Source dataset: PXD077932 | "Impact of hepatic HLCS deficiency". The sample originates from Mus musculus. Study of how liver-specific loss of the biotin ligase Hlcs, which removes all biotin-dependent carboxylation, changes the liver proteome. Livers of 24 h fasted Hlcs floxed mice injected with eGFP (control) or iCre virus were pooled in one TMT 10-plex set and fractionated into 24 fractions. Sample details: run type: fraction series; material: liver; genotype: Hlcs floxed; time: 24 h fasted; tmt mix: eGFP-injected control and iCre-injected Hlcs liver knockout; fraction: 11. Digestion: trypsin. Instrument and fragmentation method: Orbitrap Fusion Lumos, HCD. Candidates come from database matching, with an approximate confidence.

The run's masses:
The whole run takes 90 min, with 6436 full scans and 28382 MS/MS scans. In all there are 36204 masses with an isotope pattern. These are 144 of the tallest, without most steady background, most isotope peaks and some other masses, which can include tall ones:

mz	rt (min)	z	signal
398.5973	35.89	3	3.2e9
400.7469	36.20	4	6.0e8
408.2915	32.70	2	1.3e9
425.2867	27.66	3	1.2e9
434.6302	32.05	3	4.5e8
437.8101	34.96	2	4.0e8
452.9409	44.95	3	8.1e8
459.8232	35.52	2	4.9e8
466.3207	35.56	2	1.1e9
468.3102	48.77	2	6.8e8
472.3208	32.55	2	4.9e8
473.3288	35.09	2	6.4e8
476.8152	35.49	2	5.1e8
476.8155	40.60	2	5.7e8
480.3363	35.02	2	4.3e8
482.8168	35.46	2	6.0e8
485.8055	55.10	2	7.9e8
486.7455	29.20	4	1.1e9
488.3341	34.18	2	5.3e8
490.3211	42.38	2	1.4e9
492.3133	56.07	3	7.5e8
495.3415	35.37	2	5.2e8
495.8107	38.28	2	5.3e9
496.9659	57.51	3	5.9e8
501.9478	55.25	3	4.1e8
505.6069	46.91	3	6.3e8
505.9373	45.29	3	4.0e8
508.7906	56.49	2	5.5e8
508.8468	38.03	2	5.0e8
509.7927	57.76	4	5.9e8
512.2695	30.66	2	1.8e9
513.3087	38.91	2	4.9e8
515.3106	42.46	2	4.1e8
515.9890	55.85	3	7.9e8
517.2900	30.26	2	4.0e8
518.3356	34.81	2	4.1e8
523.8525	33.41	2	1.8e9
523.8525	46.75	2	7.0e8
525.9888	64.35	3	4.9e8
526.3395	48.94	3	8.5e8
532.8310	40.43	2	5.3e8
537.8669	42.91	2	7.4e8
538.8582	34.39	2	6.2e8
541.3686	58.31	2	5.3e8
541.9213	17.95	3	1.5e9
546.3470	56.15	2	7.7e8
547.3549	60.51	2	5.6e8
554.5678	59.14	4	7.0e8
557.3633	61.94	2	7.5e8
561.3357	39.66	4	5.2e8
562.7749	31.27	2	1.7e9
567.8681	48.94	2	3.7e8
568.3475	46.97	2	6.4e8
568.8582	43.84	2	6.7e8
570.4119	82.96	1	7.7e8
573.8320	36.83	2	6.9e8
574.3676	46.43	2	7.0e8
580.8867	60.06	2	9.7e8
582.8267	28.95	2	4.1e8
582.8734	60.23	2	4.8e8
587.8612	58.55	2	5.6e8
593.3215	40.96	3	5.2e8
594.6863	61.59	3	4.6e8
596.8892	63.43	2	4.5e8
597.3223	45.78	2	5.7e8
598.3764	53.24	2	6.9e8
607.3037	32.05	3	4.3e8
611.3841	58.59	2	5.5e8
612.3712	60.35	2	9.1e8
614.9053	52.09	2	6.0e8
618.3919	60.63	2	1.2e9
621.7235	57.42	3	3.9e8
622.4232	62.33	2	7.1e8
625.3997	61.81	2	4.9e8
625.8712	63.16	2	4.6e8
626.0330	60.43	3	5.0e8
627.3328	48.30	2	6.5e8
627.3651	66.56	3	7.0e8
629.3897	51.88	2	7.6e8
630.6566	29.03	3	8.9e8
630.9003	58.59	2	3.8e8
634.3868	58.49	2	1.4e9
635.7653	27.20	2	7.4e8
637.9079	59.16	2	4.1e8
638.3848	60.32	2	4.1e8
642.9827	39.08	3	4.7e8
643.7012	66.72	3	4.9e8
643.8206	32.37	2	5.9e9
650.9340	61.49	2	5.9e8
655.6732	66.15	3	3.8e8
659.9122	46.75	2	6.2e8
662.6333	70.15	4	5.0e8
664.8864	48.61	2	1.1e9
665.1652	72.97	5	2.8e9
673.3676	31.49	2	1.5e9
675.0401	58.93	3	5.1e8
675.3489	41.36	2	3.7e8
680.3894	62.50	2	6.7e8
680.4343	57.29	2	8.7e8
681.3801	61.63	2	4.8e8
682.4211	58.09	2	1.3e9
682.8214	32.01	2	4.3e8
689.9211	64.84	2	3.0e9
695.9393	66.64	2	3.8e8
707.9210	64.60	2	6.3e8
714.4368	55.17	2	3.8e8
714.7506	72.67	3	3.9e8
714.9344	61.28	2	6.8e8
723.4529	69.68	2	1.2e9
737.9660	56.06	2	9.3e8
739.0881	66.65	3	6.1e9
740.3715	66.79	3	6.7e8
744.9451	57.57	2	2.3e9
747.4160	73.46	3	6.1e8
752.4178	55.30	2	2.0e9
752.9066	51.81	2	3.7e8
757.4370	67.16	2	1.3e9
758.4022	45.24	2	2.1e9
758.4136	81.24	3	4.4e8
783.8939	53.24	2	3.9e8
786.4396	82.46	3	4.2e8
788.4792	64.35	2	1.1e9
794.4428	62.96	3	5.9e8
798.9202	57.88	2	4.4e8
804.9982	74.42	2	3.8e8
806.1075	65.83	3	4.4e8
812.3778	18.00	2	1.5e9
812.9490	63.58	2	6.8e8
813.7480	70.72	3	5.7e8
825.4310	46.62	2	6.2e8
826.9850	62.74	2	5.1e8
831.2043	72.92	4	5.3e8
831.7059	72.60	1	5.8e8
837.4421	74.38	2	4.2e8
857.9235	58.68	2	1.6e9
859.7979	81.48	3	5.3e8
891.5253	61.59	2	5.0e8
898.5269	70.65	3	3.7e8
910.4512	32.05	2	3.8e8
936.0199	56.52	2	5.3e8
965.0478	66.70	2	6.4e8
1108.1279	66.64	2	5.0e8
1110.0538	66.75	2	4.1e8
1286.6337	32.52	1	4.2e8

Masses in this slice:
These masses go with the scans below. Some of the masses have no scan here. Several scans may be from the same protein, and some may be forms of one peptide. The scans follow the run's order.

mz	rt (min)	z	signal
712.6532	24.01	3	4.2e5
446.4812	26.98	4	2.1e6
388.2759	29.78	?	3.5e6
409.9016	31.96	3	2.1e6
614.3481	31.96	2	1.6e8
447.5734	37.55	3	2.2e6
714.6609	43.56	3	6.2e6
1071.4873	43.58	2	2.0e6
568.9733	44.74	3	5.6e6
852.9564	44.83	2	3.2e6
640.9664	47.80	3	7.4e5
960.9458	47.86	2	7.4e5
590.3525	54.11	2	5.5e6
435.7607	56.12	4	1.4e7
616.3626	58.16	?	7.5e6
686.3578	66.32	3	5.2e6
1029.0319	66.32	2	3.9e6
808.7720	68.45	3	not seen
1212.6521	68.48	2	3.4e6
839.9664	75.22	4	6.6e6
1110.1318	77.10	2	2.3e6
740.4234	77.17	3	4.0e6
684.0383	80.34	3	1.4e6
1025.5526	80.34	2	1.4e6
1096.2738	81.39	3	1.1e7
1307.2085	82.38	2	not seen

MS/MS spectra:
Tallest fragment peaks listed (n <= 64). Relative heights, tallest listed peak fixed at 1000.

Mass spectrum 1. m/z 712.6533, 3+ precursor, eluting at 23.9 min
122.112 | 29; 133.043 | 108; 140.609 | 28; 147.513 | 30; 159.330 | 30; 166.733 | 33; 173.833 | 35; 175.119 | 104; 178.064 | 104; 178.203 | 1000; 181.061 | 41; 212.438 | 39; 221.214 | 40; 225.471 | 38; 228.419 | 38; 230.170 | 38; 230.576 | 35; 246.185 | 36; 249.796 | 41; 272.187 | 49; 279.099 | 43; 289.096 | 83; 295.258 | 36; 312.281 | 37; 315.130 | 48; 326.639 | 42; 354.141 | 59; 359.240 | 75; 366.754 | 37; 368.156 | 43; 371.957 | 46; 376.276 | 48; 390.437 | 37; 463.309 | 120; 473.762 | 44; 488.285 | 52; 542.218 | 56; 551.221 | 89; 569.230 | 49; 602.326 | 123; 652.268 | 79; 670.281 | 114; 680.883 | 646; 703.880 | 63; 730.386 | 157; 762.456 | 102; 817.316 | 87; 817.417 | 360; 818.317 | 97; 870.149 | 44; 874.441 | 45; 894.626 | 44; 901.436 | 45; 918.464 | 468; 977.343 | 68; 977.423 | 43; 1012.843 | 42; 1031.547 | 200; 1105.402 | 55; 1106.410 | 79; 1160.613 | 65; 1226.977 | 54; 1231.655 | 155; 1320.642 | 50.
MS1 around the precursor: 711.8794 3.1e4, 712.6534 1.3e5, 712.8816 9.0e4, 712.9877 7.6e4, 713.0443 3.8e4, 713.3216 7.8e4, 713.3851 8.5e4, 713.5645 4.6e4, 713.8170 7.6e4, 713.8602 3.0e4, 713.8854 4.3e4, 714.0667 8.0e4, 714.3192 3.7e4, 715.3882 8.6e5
Candidate sequences: {"SEHSQTM[Oxidation]C[Carbamidomethyl]QLTSQNEALR": "99%"}
From: GRIP and coiled-coil domain-containing protein 2 (Gcc2, Q8CHG3)
What each peak is: y1 at 175.12; y3 at 359.24; y4 at 488.29; y5 at 602.33; y6 at 730.39; y7 at 817.42; y8 at 918.46; y9 at 1031.55; b3 at 354.14; b5 at 569.23; b6 at 670.28; b7 at 817.32; b8 at 977.34; b9 at 1105.40; y8-NH3 at 901.44; b5-H2O at 551.22; b6-H2O at 652.27; b6-H2O++ at 326.64; int(NEA) at 315.13; imm(C(cam)) at 133.04

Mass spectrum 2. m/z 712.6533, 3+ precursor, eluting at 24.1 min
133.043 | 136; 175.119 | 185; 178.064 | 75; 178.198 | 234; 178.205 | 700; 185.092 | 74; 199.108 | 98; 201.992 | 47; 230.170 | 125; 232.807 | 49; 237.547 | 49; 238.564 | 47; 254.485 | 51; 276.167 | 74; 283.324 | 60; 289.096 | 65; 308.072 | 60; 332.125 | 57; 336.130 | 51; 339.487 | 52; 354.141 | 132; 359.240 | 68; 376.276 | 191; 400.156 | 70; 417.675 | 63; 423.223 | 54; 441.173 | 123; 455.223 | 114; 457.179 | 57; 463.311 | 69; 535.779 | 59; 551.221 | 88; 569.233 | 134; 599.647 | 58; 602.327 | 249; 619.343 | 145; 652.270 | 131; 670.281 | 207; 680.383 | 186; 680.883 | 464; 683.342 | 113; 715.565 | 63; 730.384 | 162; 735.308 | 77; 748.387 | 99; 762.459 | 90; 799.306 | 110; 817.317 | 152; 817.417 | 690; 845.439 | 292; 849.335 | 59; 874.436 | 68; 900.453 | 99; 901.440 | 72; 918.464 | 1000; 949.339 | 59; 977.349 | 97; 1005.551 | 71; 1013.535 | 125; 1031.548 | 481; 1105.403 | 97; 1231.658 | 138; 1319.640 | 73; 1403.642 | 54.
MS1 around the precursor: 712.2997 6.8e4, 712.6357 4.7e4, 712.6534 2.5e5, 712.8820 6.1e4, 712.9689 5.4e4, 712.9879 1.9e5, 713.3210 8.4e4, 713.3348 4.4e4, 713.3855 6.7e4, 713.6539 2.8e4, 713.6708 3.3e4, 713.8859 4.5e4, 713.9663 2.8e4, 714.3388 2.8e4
The same precursor as scan 1 and at about the same time. Shared peaks include that scan's b9, y1, y3, y5, y6, y7, y8 and y9.
Candidate sequences: {"SEHSQTM[Oxidation]C[Carbamidomethyl]QLTSQNEALR": "99%"}
From: GRIP and coiled-coil domain-containing protein 2 (Gcc2, Q8CHG3)
What each peak is: y1 at 175.12; y3 at 359.24; y5 at 602.33; y6 at 730.38; y7 at 817.42; y8 at 918.46; y9 at 1031.55; y11 at 1319.64; b3 at 354.14; b4 at 441.17; b5 at 569.23; b6 at 670.28; b7 at 817.32; b8 at 977.35; b9 at 1105.40; y8-H2O at 900.45; y8-NH3 at 901.44; y9-H2O at 1013.54; b3-H2O at 336.13; b5-H2O at 551.22; b6-H2O at 652.27; b7-H2O at 799.31; b7-H2O++ at 400.16; int(C[Carbamidomethyl]Q) at 289.10; int(M[Oxidation]C[Carbamidomethyl]) at 308.07; imm(C(cam)) at 133.04

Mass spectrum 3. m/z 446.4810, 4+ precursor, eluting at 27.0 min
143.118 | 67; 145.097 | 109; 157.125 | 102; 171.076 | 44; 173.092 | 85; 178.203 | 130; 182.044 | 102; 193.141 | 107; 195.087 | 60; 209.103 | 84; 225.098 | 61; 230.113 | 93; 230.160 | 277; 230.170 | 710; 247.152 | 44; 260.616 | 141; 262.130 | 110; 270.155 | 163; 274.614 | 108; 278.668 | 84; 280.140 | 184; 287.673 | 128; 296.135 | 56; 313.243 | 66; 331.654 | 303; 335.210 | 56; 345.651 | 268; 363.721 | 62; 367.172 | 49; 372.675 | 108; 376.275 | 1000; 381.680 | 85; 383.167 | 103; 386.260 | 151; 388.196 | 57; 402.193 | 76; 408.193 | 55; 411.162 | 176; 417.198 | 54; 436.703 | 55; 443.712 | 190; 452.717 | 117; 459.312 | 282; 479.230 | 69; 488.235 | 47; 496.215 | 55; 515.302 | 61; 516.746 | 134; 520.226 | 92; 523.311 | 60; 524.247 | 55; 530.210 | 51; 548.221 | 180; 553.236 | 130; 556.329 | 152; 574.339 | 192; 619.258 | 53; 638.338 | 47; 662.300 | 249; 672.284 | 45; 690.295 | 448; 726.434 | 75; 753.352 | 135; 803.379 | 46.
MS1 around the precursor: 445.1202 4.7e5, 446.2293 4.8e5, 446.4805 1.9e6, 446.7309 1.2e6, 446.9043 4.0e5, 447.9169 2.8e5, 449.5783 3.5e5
Candidate sequences: {"AAHSEGHITAGLDM[Oxidation]K[TMT6plex]": "99%"}
From: T-complex protein 1 subunit beta (Cct2, P80314)
What each peak is: y1 at 376.28; y2 at 523.31; y3 at 638.34; b3 at 280.14; b4 at 367.17; b5 at 496.22; b6 at 553.24; b7 at 690.30; b7++ at 345.65; b8 at 803.38; b8++ at 402.19; b9++ at 452.72; b10++ at 488.24; b11++ at 516.75; y2-CH4SO at 459.31; y3-CH4SO at 574.34; b3-H2O at 262.13; b7-H2O at 672.28; b9-H2O++ at 443.71; b10-H2O++ at 479.23; a7 at 662.30; int(TAG) at 230.11; int(AHS) at 296.14; int(HSEG) at 411.16; intact tag at 230.17

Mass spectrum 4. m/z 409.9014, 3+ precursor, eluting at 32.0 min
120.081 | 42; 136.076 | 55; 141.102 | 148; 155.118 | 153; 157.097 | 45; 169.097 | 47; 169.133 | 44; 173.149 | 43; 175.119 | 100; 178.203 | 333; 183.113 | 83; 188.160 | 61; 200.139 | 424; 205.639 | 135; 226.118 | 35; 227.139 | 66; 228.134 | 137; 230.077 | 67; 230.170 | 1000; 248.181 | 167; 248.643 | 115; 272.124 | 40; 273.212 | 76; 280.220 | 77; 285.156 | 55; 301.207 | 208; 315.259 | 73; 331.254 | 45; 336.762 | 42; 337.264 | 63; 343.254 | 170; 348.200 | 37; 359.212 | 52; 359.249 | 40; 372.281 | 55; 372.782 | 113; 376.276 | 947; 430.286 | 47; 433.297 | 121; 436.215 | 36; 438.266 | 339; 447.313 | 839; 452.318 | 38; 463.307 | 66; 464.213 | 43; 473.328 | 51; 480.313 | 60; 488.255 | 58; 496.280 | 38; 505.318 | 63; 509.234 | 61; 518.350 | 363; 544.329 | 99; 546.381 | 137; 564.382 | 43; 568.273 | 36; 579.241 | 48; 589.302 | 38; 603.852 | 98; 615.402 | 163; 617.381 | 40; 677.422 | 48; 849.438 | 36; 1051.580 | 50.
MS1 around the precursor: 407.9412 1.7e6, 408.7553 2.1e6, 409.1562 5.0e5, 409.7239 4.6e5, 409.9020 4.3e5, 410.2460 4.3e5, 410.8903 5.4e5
Candidate sequences: {"NIGVDNPAAK[TMT6plex]": "99%"}
From: T-complex protein 1 subunit beta (Cct2, P80314)
What each peak is: y1 at 376.28; y2 at 447.31; y3 at 518.35; y4 at 615.40; b2 at 228.13; b3 at 285.16; y1-NH3 at 359.25; y2-NH3 at 430.29; a2 at 200.14; int(GVD) at 272.12; intact tag at 230.17

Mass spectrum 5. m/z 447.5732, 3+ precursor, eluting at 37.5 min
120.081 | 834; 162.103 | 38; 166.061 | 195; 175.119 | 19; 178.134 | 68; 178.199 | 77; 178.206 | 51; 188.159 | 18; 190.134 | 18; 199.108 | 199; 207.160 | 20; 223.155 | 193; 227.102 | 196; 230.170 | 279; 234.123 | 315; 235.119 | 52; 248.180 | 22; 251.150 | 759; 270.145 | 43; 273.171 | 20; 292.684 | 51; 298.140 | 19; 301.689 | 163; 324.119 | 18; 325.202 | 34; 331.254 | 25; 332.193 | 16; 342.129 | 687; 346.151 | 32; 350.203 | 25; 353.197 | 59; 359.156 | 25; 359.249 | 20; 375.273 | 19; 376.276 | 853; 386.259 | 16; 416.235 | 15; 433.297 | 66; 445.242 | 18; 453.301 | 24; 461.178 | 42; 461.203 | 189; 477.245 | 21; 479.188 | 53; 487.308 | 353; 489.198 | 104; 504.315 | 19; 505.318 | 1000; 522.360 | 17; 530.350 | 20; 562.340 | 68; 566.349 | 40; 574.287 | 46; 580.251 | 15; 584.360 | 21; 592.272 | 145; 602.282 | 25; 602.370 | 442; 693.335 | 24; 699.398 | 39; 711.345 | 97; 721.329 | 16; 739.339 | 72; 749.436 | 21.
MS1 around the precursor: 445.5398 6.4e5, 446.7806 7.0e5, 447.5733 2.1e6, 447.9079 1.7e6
Candidate sequences: {"LHPEDFPEK[TMT6plex]": "99%"}
From: NADH dehydrogenase [ubiquinone] 1 subunit C2 (Ndufc2, Q9CQ54)
What each peak is: y1 at 376.28; y2 at 505.32; y3 at 602.37; y3++ at 301.69; y4 at 749.44; b2 at 251.15; b4 at 477.25; b5 at 592.27; b6 at 739.34; y1-NH3 at 359.25; y2-H2O at 487.31; y3-H2O at 584.36; y3-H2O++ at 292.68; b6-H2O at 721.33; a2 at 223.16; a6 at 711.35; int(PE-CO) at 199.11; int(PE) at 227.10; int(HP) at 235.12; int(PED-H2O) at 324.12; int(PED) at 342.13; int(HPED) at 479.19; int(PEDF) at 489.20; imm(F) at 120.08; intact tag at 230.17

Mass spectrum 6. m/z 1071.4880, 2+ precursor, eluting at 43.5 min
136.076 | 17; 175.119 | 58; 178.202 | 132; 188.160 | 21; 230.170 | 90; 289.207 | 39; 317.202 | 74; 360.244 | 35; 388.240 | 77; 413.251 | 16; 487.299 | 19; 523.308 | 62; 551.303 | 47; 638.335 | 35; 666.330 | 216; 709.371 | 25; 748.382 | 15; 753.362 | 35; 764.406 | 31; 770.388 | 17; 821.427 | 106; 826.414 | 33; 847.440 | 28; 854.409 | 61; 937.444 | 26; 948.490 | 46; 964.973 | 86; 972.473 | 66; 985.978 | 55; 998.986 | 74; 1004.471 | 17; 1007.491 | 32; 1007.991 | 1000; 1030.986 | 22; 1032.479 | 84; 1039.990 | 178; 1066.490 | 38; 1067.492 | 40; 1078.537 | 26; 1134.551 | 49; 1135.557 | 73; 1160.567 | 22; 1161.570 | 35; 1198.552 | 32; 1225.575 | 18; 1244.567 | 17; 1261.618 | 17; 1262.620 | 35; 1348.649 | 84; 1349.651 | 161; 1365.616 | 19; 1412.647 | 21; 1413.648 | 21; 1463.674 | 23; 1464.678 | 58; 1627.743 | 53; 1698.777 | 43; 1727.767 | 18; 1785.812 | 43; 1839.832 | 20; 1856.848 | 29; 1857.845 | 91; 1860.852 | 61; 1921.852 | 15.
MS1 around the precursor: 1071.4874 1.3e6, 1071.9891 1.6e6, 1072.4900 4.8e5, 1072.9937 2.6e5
Candidate sequences: {"[TMT6plex]-SAYDSTM[Oxidation]ETM[Oxidation]NYAQIR": "99%"}
From: ATP-citrate synthase (Acly, Q91V92)
What each peak is: y1 at 175.12; y4 at 487.30; y6 at 764.41; b1 at 317.20; b2 at 388.24; b3 at 551.30; b4 at 666.33; b5 at 753.36; b6 at 854.41; y7-CH4SO at 847.44; y8-CH4SO at 948.49; y12-CH4SO at 1412.65; b7-CH4SO at 937.44; b8-CH4SO at 1066.49; a1 at 289.21; a2 at 360.24; a3 at 523.31; a4 at 638.34; a6 at 826.41; imm(Y) at 136.08; intact tag at 230.17; b8-CH4SO iso1 at 1067.49; y12-CH4SO iso1 at 1413.65

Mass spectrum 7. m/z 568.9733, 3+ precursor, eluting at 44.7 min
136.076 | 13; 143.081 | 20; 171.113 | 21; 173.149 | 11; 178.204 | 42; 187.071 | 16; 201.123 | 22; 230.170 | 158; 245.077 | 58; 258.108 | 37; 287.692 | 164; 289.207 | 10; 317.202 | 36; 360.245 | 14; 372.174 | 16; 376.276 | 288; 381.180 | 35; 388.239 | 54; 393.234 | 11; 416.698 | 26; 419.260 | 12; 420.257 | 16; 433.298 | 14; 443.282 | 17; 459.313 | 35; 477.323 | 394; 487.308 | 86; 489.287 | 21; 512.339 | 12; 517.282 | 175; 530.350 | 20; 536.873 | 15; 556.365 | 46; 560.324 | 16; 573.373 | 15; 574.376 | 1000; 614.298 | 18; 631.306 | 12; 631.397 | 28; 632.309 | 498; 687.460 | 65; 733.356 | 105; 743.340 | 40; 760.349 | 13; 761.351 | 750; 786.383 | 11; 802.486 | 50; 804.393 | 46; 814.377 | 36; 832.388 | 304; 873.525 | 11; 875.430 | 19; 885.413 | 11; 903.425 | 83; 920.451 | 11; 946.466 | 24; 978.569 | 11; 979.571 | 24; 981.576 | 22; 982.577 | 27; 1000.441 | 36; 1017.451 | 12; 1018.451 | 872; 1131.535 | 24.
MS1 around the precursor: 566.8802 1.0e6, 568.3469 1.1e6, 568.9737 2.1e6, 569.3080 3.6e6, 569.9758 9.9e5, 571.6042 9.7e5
Candidate sequences: {"[TMT6plex]-SAEDEAADLPTK[TMT6plex]": "99%"}
From: PEST proteolytic signal-containing nuclear protein (Pcnp, Q6P8I4)
What each peak is: y1 at 376.28; y2 at 477.32; y3 at 574.38; y3++ at 287.69; y4 at 687.46; y5 at 802.49; y6 at 873.53; b1 at 317.20; b2 at 388.24; b3 at 517.28; b4 at 632.31; b5 at 761.35; b6 at 832.39; b7 at 903.43; b8 at 1018.45; b9 at 1131.54; y2-H2O at 459.31; y3-H2O at 556.37; y5-NH3++ at 393.23; b4-H2O at 614.30; b5-H2O at 743.34; b6-H2O at 814.38; b7-H2O at 885.41; b8-H2O at 1000.44; a1 at 289.21; a2 at 360.25; a3 at 489.29; a5 at 733.36; a6 at 804.39; a7 at 875.43; int(AA) at 143.08; int(AD) at 187.07; int(ED) at 245.08; int(AAD) at 258.11; intact tag at 230.17

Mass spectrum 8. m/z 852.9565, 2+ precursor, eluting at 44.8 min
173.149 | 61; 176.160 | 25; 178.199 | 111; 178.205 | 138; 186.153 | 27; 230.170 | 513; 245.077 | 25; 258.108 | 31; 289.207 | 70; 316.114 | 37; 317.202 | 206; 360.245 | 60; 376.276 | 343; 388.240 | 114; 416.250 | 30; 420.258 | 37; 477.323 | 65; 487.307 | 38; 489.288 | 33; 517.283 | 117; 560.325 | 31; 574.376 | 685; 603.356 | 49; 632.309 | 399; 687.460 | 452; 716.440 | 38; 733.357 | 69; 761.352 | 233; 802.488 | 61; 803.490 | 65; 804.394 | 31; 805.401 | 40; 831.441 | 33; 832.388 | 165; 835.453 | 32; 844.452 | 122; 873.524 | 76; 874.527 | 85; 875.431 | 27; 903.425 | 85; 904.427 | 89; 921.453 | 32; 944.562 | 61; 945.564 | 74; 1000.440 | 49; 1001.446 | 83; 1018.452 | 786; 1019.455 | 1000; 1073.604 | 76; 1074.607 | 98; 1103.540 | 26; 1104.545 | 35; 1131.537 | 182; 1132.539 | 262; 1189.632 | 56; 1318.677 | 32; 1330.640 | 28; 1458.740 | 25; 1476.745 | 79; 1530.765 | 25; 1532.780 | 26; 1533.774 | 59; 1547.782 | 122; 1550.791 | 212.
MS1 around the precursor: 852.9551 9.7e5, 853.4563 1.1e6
The same neutral mass as scan 7, at another charge and at about the same time. Recurring here: scan 7's b8, b9, y1, y2, y3, y4, y5 and y6.
Candidate sequences: {"[TMT6plex]-SAEDEAADLPTK[TMT6plex]": "99%"}
From: PEST proteolytic signal-containing nuclear protein (Pcnp, Q6P8I4)
What each peak is: y1 at 376.28; y2 at 477.32; y3 at 574.38; y4 at 687.46; y5 at 802.49; y6 at 873.52; y7 at 944.56; y8 at 1073.60; b1 at 317.20; b2 at 388.24; b3 at 517.28; b4 at 632.31; b5 at 761.35; b6 at 832.39; b7 at 903.43; b8 at 1018.45; b9 at 1131.54; b8-H2O at 1000.44; a1 at 289.21; a2 at 360.25; a3 at 489.29; a5 at 733.36; a6 at 804.39; a7 at 875.43; a9 at 1103.54; int(ED) at 245.08; int(AAD) at 258.11; int(AED) at 316.11; intact tag at 230.17; b7 iso1 at 904.43; b8 iso1 at 1019.46; y8 iso1 at 1074.61

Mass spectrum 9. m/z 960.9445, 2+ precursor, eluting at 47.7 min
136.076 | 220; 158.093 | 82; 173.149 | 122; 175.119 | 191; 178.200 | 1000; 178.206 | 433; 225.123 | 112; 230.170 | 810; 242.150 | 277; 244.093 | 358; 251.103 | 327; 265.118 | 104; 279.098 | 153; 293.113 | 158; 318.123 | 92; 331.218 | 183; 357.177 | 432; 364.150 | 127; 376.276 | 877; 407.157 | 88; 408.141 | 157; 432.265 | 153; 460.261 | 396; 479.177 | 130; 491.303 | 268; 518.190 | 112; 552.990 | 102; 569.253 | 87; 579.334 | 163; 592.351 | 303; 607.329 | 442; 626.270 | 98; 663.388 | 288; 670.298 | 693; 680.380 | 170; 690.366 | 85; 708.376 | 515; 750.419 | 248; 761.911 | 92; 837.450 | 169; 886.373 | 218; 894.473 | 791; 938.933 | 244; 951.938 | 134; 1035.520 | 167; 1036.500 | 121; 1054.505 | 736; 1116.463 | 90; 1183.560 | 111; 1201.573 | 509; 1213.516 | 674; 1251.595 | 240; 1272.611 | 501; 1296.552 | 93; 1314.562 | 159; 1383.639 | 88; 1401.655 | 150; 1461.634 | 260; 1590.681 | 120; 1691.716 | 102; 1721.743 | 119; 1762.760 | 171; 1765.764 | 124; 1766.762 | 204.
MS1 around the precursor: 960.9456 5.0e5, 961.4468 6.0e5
Candidate sequences: {"[TMT6plex]-TEFTPTETDTYAC[Carbamidomethyl]R": "99%"}
From: Beta-2-microglobulin (B2m, P01887)
What each peak is: y1 at 175.12; y4 at 569.25; y5 at 670.30; y7 at 886.37; y9 at 1116.46; y10 at 1213.52; y11 at 1314.56; y12 at 1461.63; y13 at 1590.68; b1 at 331.22; b2 at 460.26; b3 at 607.33; b4 at 708.38; b7 at 1035.52; b9 at 1251.60; y1-NH3 at 158.09; y2-NH3 at 318.12; y11-H2O at 1296.55; b4-H2O at 690.37; a2 at 432.27; a3 at 579.33; a4 at 680.38; precursor-H2O++ at 951.94; imm(Y) at 136.08; intact tag at 230.17

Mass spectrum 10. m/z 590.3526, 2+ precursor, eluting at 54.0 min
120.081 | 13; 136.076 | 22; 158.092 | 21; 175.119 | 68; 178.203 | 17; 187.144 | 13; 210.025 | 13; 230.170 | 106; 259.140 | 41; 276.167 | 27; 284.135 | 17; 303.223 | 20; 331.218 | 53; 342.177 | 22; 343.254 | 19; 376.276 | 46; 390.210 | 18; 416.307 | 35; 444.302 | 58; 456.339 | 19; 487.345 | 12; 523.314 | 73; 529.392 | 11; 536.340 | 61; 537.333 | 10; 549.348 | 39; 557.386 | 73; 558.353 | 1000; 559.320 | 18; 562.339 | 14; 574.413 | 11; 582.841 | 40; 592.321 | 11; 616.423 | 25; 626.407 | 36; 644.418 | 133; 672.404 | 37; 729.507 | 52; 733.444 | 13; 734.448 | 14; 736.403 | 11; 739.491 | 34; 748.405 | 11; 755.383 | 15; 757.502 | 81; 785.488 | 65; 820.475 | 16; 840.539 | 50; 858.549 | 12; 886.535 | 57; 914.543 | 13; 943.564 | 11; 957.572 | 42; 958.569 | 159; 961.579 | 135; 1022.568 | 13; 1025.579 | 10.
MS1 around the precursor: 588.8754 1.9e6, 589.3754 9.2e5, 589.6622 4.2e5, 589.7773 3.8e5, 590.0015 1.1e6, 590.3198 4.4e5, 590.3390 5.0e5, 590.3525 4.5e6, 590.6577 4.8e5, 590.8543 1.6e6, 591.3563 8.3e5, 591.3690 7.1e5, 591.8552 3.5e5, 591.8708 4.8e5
Candidate sequences: {"[TMT6plex]-TILSLM[Oxidation]TR": "99%"}
From: ATP-citrate synthase (Acly, Q91V92)
What each peak is: y1 at 175.12; y2 at 276.17; y6 at 736.40; b1 at 331.22; b2 at 444.30; b3 at 557.39; b4 at 644.42; b5 at 757.50; y1-NH3 at 158.09; y2-NH3 at 259.14; y5-CH4SO at 559.32; y6-CH4SO at 672.40; y7-CH4SO at 785.49; b4-H2O at 626.41; b5-H2O at 739.49; b6-CH4SO at 840.54; b6-H2O at 886.54; a1 at 303.22; a2 at 416.31; a3 at 529.39; a4 at 616.42; a5 at 729.51; precursor-CH4SO++ at 558.35; intact tag at 230.17

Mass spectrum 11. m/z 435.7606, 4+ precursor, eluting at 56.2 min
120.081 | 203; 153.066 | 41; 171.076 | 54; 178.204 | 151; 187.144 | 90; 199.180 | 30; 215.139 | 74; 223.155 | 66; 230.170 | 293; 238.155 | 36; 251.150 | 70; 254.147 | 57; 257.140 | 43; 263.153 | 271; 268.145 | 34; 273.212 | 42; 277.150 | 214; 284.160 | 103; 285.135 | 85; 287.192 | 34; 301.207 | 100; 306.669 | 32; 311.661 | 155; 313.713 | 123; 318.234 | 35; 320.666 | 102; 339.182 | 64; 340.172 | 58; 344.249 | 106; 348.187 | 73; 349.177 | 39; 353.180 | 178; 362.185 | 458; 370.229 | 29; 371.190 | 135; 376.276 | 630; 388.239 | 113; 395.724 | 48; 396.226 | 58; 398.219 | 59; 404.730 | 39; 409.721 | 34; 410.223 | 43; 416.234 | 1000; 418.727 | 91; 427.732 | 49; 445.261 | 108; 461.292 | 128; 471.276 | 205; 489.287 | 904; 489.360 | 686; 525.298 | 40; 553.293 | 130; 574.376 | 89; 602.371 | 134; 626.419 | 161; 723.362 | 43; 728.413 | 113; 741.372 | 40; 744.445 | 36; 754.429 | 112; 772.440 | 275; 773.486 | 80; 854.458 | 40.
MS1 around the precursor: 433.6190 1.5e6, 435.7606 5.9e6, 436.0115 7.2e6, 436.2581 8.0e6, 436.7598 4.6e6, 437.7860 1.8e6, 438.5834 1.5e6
Candidate sequences: {"[TMT6plex]-ADHSTLLFHLK[TMT6plex]": "99%"}
From: Asialoglycoprotein receptor 2 (Asgr2, P24721)
What each peak is: y1 at 376.28; y2 at 489.36; y3 at 626.42; y3++ at 313.71; y4 at 773.49; b1 at 301.21; b2 at 416.23; b3 at 553.29; b3++ at 277.15; b4++ at 320.67; b5 at 741.37; b5++ at 371.19; b6 at 854.46; b6++ at 427.73; b3-H2O++ at 268.15; b4-H2O++ at 311.66; b5-H2O at 723.36; b5-H2O++ at 362.19; b6-H2O++ at 418.73; a1 at 273.21; a2 at 388.24; a3 at 525.30; int(TL-CO) at 187.14; int(TL) at 215.14; int(HL-CO) at 223.16; int(HL) at 251.15; int(FH-CO) at 257.14; int(FH) at 285.14; int(LFH) at 398.22; imm(F) at 120.08; intact tag at 230.17

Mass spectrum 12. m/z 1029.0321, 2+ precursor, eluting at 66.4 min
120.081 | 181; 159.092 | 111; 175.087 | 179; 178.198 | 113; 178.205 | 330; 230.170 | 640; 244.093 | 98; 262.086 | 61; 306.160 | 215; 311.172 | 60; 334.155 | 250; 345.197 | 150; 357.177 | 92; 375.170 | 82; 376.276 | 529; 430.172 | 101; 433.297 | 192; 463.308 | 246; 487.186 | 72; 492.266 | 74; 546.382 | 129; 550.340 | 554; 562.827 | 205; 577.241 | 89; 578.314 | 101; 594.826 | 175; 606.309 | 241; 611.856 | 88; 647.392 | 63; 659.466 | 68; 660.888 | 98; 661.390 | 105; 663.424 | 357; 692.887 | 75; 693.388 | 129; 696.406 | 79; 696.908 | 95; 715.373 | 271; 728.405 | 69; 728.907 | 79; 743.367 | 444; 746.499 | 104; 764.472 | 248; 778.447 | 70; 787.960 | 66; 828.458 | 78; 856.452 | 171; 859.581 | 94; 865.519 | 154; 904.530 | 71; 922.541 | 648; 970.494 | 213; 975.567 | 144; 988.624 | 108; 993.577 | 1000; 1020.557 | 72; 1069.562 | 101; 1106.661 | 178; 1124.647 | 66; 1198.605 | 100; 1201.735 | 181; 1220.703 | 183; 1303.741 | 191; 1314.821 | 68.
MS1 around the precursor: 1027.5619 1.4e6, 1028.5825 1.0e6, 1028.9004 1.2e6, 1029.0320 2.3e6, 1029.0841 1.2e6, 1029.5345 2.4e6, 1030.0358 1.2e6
Candidate sequences: {"FWQDLM[Oxidation]NIAGTTLSSK[TMT6plex]": "99%"}
From: T-complex protein 1 subunit beta (Cct2, P80314)
What each peak is: y1 at 376.28; y2 at 463.31; y3 at 550.34; y4 at 663.42; y5 at 764.47; y6 at 865.52; y7 at 922.54; y8 at 993.58; y9 at 1106.66; y10 at 1220.70; b2 at 334.16; b4 at 577.24; y7-H2O at 904.53; y8-H2O at 975.57; y11-CH4SO at 1303.74; a2 at 306.16; int(QD) at 244.09; int(M[Oxidation]N) at 262.09; int(QDL) at 357.18; int(LM[Oxidation]N) at 375.17; int(WQD) at 430.17; imm(F) at 120.08; imm(W) at 159.09; intact tag at 230.17

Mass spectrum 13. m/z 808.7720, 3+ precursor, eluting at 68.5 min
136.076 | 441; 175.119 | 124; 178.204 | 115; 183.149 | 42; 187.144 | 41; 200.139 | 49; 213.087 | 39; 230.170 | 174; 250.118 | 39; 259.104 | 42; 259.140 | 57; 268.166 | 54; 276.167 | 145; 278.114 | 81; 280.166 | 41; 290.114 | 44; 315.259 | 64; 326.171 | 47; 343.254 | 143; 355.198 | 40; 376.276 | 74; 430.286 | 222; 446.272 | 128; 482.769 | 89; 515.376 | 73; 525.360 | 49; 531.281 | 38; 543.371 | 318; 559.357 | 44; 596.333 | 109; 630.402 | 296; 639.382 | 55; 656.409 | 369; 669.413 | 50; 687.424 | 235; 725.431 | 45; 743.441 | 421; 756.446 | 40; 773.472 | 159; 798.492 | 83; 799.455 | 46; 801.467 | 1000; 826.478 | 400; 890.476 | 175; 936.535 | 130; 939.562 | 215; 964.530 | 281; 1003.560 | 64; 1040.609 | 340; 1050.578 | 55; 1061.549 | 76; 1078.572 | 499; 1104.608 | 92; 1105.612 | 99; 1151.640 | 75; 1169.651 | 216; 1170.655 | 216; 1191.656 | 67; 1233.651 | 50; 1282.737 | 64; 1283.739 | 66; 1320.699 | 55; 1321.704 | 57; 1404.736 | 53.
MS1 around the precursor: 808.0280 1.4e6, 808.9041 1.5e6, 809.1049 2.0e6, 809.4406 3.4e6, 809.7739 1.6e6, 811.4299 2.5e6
Candidate sequences: {"[TMT6plex]-LSISGNYNLETLM[Oxidation]SPLGITR": "99%"}
From: Alpha-1-antitrypsin 1-5 (Serpina1e, Q00898)
What each peak is: y1 at 175.12; y2 at 276.17; y4 at 446.27; y5 at 559.36; y6 at 656.41; y7 at 743.44; y8 at 890.48; y9 at 1003.56; y10 at 1104.61; y11 at 1233.65; b1 at 343.25; b2 at 430.29; b3 at 543.37; b4 at 630.40; b5 at 687.42; b6 at 801.47; b7 at 964.53; b8 at 1078.57; b9 at 1191.66; b10 at 1320.70; y2-NH3 at 259.14; y6-NH3 at 639.38; y7-H2O at 725.43; y8-CH4SO at 826.48; y9-CH4SO at 939.56; y10-CH4SO at 1040.61; y11-CH4SO at 1169.65; y12-CH4SO at 1282.74; b3-H2O at 525.36; b5-H2O at 669.41; b8-NH3 at 1061.55; a1 at 315.26; a3 at 515.38; a6 at 773.47; a7 at 936.54; a8 at 1050.58; int(NY-CO) at 250.12; int(SGN) at 259.10; int(PLG) at 268.17; int(NY) at 278.11; int(SPLG) at 355.20; imm(Y) at 136.08; intact tag at 230.17; y10 iso1 at 1105.61; y11-CH4SO iso1 at 1170.66; y12-CH4SO iso1 at 1283.74; b10 iso1 at 1321.70

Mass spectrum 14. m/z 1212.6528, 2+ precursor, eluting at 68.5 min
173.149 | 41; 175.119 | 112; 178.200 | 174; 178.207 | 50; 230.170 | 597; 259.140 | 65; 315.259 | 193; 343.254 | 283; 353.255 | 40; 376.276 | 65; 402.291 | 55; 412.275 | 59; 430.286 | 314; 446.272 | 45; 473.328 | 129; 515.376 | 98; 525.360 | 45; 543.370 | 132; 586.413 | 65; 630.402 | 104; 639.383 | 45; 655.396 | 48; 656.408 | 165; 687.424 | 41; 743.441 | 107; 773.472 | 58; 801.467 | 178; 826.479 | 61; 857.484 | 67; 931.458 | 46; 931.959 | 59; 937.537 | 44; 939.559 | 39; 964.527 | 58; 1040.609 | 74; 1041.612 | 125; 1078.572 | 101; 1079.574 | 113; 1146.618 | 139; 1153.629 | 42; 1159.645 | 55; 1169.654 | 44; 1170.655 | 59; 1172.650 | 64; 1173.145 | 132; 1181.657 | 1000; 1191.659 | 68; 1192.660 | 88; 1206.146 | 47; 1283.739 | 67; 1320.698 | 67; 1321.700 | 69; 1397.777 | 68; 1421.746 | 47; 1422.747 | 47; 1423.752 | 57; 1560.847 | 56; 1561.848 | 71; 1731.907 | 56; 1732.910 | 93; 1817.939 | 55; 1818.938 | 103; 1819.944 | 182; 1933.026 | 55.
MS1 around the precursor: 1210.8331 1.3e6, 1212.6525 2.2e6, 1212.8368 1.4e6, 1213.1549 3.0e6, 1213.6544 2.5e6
Same neutral mass as scan 13, at another charge and at about the same time. The peaks in common include scan 13's b7, b8, b9, b10, y1, y4, y6 and y7.
Candidate sequences: {"[TMT6plex]-LSISGNYNLETLM[Oxidation]SPLGITR": "99%"}
From: Alpha-1-antitrypsin 1-5 (Serpina1e, Q00898)
What each peak is: y1 at 175.12; y4 at 446.27; y6 at 656.41; y7 at 743.44; b1 at 343.25; b2 at 430.29; b3 at 543.37; b4 at 630.40; b5 at 687.42; b6 at 801.47; b7 at 964.53; b8 at 1078.57; b9 at 1191.66; b10 at 1320.70; b11 at 1421.75; y2-NH3 at 259.14; y6-NH3 at 639.38; y8-CH4SO at 826.48; y9-CH4SO at 939.56; y10-CH4SO at 1040.61; y11-CH4SO at 1169.65; y17-CH4SO at 1817.94; b2-H2O at 412.28; b3-H2O at 525.36; a1 at 315.26; a2 at 402.29; a3 at 515.38; a6 at 773.47; intact tag at 230.17; b8 iso1 at 1079.57; y11-CH4SO iso1 at 1170.66; b9 iso1 at 1192.66; b10 iso1 at 1321.70; b11 iso1 at 1422.75; b11 iso2 at 1423.75; y17-CH4SO iso1 at 1818.94; y17-CH4SO iso2 at 1819.94

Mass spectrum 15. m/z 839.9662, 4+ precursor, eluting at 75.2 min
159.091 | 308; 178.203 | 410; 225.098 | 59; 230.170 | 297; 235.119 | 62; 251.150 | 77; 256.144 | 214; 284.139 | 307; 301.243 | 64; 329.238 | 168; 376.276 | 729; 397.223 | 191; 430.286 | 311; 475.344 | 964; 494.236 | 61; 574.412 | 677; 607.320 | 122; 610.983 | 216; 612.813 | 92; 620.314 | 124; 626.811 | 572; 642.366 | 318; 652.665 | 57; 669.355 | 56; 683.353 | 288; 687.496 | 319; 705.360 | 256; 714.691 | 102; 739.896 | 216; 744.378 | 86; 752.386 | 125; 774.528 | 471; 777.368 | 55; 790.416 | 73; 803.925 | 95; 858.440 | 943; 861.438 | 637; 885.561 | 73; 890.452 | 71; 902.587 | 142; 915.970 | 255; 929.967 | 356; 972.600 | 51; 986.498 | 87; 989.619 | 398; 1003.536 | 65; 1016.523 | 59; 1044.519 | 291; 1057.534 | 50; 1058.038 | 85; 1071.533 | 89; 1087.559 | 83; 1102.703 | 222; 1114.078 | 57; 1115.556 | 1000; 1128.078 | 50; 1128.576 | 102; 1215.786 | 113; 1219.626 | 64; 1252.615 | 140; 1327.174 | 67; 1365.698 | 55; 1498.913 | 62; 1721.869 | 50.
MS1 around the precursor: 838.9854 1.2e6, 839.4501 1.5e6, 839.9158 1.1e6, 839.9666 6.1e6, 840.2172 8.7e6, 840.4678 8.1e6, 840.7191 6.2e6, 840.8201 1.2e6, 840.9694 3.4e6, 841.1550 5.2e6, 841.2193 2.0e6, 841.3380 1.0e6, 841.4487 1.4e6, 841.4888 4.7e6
Candidate sequences: {"[TMT6plex]-VTPDTDWAHLLQDHPWLLSQSLVVK[TMT6plex]": "99%"}
From: ATP-citrate synthase (Acly, Q91V92)
What each peak is: y1 at 376.28; y2 at 475.34; y3 at 574.41; y4 at 687.50; y5 at 774.53; y6 at 902.59; y7 at 989.62; y8 at 1102.70; y9 at 1215.79; y11 at 1498.91; b1 at 329.24; b2 at 430.29; b4 at 642.37; b6 at 858.44; b7 at 1044.52; b8 at 1115.56; b9 at 1252.62; b9++ at 626.81; b10 at 1365.70; b10++ at 683.35; b11++ at 739.90; b12++ at 803.93; b13 at 1721.87; b13++ at 861.44; b14++ at 929.97; b14+++ at 620.31; b15+++ at 652.67; b16++ at 1071.53; b16+++ at 714.69; b17++ at 1128.08; b17+++ at 752.39; y6-NH3 at 885.56; y7-NH3 at 972.60; b19-NH3++ at 1219.63; b21-NH3++ at 1327.17; a1 at 301.24; a7 at 1016.52; a8 at 1087.56; int(HP) at 235.12; int(HL) at 251.15; int(PW-CO) at 256.14; int(PW) at 284.14; int(PWL) at 397.22; int(LQDH) at 494.24; imm(W) at 159.09; intact tag at 230.17; b17++ iso1 at 1128.58

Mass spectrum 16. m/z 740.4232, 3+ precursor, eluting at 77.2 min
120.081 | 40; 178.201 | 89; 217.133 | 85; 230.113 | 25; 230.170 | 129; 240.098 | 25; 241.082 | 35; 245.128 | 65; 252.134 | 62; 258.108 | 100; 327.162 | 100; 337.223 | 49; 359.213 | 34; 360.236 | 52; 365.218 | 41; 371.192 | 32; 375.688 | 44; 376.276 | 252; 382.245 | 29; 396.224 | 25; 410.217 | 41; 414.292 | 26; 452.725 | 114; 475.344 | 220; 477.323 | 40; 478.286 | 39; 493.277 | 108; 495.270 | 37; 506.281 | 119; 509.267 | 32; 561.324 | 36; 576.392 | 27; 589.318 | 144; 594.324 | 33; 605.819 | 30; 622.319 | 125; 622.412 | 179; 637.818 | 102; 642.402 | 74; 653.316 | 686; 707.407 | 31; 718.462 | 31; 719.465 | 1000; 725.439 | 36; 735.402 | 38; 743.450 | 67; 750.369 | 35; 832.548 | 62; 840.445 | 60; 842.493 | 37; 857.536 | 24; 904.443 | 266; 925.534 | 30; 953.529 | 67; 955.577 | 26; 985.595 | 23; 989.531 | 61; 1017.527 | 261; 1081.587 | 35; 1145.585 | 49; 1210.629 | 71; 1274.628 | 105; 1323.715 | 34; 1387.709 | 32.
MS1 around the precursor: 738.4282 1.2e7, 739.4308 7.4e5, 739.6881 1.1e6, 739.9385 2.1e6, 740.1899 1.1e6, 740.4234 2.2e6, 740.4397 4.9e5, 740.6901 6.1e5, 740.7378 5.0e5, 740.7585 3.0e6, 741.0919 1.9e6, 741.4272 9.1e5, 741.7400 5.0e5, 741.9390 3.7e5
Candidate sequences: {"[TMT6plex]-EFM[Oxidation]PPGLQELIPFVK[TMT6plex]": "99%"}
From: Serine--tRNA ligase, cytoplasmic (Sars1, P26638)
What each peak is: y1 at 376.28; y2 at 475.34; y3 at 622.41; y4 at 719.47; y4++ at 360.24; y5 at 832.55; b1 at 359.21; b2 at 506.28; b3 at 653.32; b4 at 750.37; b6 at 904.44; b7 at 1017.53; b8 at 1145.59; b9 at 1274.63; b10 at 1387.71; b3-CH4SO at 589.32; b6-CH4SO at 840.45; b7-CH4SO at 953.53; b8-CH4SO at 1081.59; b9-CH4SO at 1210.63; b10-CH4SO at 1323.72; a2 at 478.29; a7 at 989.53; int(PF-CO) at 217.13; int(QE-CO) at 230.11; int(QE-H2O) at 240.10; int(PF) at 245.13; int(PPG) at 252.13; int(QE) at 258.11; int(PPGL) at 365.22; int(LQE) at 371.19; int(PGLQ) at 396.22; int(PPGLQ) at 493.28; int(PPGLQE) at 622.32; imm(F) at 120.08; intact tag at 230.17

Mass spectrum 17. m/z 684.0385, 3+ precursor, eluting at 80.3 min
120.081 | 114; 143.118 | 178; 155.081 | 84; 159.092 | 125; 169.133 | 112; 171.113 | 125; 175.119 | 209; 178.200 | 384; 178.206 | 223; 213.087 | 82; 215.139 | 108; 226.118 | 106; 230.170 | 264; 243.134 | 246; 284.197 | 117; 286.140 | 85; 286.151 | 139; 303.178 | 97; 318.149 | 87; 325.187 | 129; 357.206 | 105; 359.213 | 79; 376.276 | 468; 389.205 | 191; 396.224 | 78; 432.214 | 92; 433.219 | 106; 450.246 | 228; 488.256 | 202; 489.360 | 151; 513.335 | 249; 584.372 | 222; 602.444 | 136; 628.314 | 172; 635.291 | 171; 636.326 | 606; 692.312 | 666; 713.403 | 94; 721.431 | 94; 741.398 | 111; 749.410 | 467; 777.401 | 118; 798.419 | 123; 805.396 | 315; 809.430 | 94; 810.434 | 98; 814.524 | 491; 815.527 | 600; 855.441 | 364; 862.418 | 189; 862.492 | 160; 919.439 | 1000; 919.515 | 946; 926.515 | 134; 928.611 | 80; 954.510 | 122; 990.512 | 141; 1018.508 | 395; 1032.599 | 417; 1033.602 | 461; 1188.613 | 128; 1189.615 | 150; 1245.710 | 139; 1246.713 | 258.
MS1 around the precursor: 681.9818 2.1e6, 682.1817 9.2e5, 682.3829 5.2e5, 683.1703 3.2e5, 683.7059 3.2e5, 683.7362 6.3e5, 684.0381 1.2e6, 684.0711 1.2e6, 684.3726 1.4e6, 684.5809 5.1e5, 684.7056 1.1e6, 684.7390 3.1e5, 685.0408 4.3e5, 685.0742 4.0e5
Candidate sequences: {"[TMT6plex]-EEM[Oxidation]GIGGVLGLLWFQR": "99%"}
From: ATP-citrate synthase (Acly, Q91V92)
What each peak is: y1 at 175.12; y2 at 303.18; y3 at 450.25; y4 at 636.33; y5 at 749.41; y6 at 862.49; y7 at 919.52; y8 at 1032.60; y11 at 1245.71; b1 at 359.21; b2 at 488.26; b3 at 635.29; b4 at 692.31; b5 at 805.40; b6 at 862.42; b7 at 919.44; b8 at 1018.51; b10 at 1188.61; y2-NH3 at 286.15; y3-NH3 at 433.22; b4-CH4SO at 628.31; b5-CH4SO at 741.40; b6-CH4SO at 798.42; b7-CH4SO at 855.44; b8-CH4SO at 954.51; a5 at 777.40; a8 at 990.51; int(GI-CO) at 143.12; int(GI) at 171.11; int(LGL) at 284.20; int(M[Oxidation]GI) at 318.15; imm(F) at 120.08; imm(W) at 159.09; intact tag at 230.17; y8 iso1 at 1033.60; b10 iso1 at 1189.62

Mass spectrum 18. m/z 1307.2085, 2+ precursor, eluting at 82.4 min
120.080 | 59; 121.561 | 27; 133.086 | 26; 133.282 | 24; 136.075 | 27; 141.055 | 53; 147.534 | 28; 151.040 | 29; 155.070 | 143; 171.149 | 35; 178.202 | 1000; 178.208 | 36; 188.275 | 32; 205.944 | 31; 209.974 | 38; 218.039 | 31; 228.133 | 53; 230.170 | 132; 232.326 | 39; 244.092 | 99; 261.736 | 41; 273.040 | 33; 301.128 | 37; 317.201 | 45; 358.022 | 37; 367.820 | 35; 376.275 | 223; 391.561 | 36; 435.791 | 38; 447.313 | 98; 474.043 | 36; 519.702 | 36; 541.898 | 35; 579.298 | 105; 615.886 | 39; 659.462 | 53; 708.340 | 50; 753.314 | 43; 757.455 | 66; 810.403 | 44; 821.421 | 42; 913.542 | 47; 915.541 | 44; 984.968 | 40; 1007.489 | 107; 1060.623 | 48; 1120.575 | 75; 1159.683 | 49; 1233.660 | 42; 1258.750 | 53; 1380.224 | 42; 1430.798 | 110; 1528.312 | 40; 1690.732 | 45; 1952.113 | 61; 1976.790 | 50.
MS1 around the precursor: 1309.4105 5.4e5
Candidate sequences: {"[TMT6plex]-SFDELGEIIQSVYEDLVAK[TMT6plex]": "99%"}
From: ATP-citrate synthase (Acly, Q91V92)
What each peak is: y1 at 376.28; y2 at 447.31; y4 at 659.46; b1 at 317.20; b3 at 579.30; b4 at 708.34; b5 at 821.42; b7 at 1007.49; b8 at 1120.58; b9 at 1233.66; imm(F) at 120.08; imm(Y) at 136.08; intact tag at 230.17

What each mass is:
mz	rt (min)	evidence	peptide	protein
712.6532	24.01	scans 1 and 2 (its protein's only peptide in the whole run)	SEHSQTM[Oxidation]C[Carbamidomethyl]QLTSQNEALR	Gcc2 (rests on one peptide)
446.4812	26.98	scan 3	AAHSEGHITAGLDM[Oxidation]K[TMT6plex]	Cct2
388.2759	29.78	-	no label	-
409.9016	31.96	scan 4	NIGVDNPAAK[TMT6plex]	Cct2
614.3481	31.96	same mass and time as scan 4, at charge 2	NIGVDNPAAK[TMT6plex]	Cct2
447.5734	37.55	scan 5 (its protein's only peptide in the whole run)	LHPEDFPEK[TMT6plex]	Ndufc2 (rests on one peptide)
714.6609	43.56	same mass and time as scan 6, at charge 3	[TMT6plex]-SAYDSTM[Oxidation]ETM[Oxidation]NYAQIR	Acly
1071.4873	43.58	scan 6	[TMT6plex]-SAYDSTM[Oxidation]ETM[Oxidation]NYAQIR	Acly
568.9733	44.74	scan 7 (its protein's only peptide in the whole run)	[TMT6plex]-SAEDEAADLPTK[TMT6plex]	Pcnp (rests on one peptide)
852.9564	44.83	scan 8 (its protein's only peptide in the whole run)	[TMT6plex]-SAEDEAADLPTK[TMT6plex]	Pcnp (rests on one peptide)
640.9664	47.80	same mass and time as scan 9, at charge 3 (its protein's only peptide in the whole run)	[TMT6plex]-TEFTPTETDTYAC[Carbamidomethyl]R	B2m (rests on one peptide)
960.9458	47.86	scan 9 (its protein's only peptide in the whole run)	[TMT6plex]-TEFTPTETDTYAC[Carbamidomethyl]R	B2m (rests on one peptide)
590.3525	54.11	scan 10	[TMT6plex]-TILSLM[Oxidation]TR	Acly
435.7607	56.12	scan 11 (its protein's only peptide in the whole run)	[TMT6plex]-ADHSTLLFHLK[TMT6plex]	Asgr2 (rests on one peptide)
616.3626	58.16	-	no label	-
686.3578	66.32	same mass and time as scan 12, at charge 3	FWQDLM[Oxidation]NIAGTTLSSK[TMT6plex]	Cct2
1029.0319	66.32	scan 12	FWQDLM[Oxidation]NIAGTTLSSK[TMT6plex]	Cct2
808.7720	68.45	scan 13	[TMT6plex]-LSISGNYNLETLM[Oxidation]SPLGITR	Serpina1e
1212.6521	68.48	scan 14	[TMT6plex]-LSISGNYNLETLM[Oxidation]SPLGITR	Serpina1e
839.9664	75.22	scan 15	[TMT6plex]-VTPDTDWAHLLQDHPWLLSQSLVVK[TMT6plex]	Acly
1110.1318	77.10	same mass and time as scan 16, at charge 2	[TMT6plex]-EFM[Oxidation]PPGLQELIPFVK[TMT6plex]	Sars1
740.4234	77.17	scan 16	[TMT6plex]-EFM[Oxidation]PPGLQELIPFVK[TMT6plex]	Sars1
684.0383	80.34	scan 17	[TMT6plex]-EEM[Oxidation]GIGGVLGLLWFQR	Acly
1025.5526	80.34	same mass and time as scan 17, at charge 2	[TMT6plex]-EEM[Oxidation]GIGGVLGLLWFQR	Acly
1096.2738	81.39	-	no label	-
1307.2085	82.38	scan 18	[TMT6plex]-SFDELGEIIQSVYEDLVAK[TMT6plex]	Acly

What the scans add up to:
- Scans 3, 4 and 12: 3 peptides of T-complex protein 1 subunit beta (Cct2, P80314). These scans cover residues 73-82, 155-170 and 467-481 of its 535 residues.
- Scans 6, 10, 15, 17 and 18: 5 peptides of ATP-citrate synthase (Acly, Q91V92). These scans cover residues 34-58, 322-329, 567-582, 779-797 and 855-870 of its 1091 residues.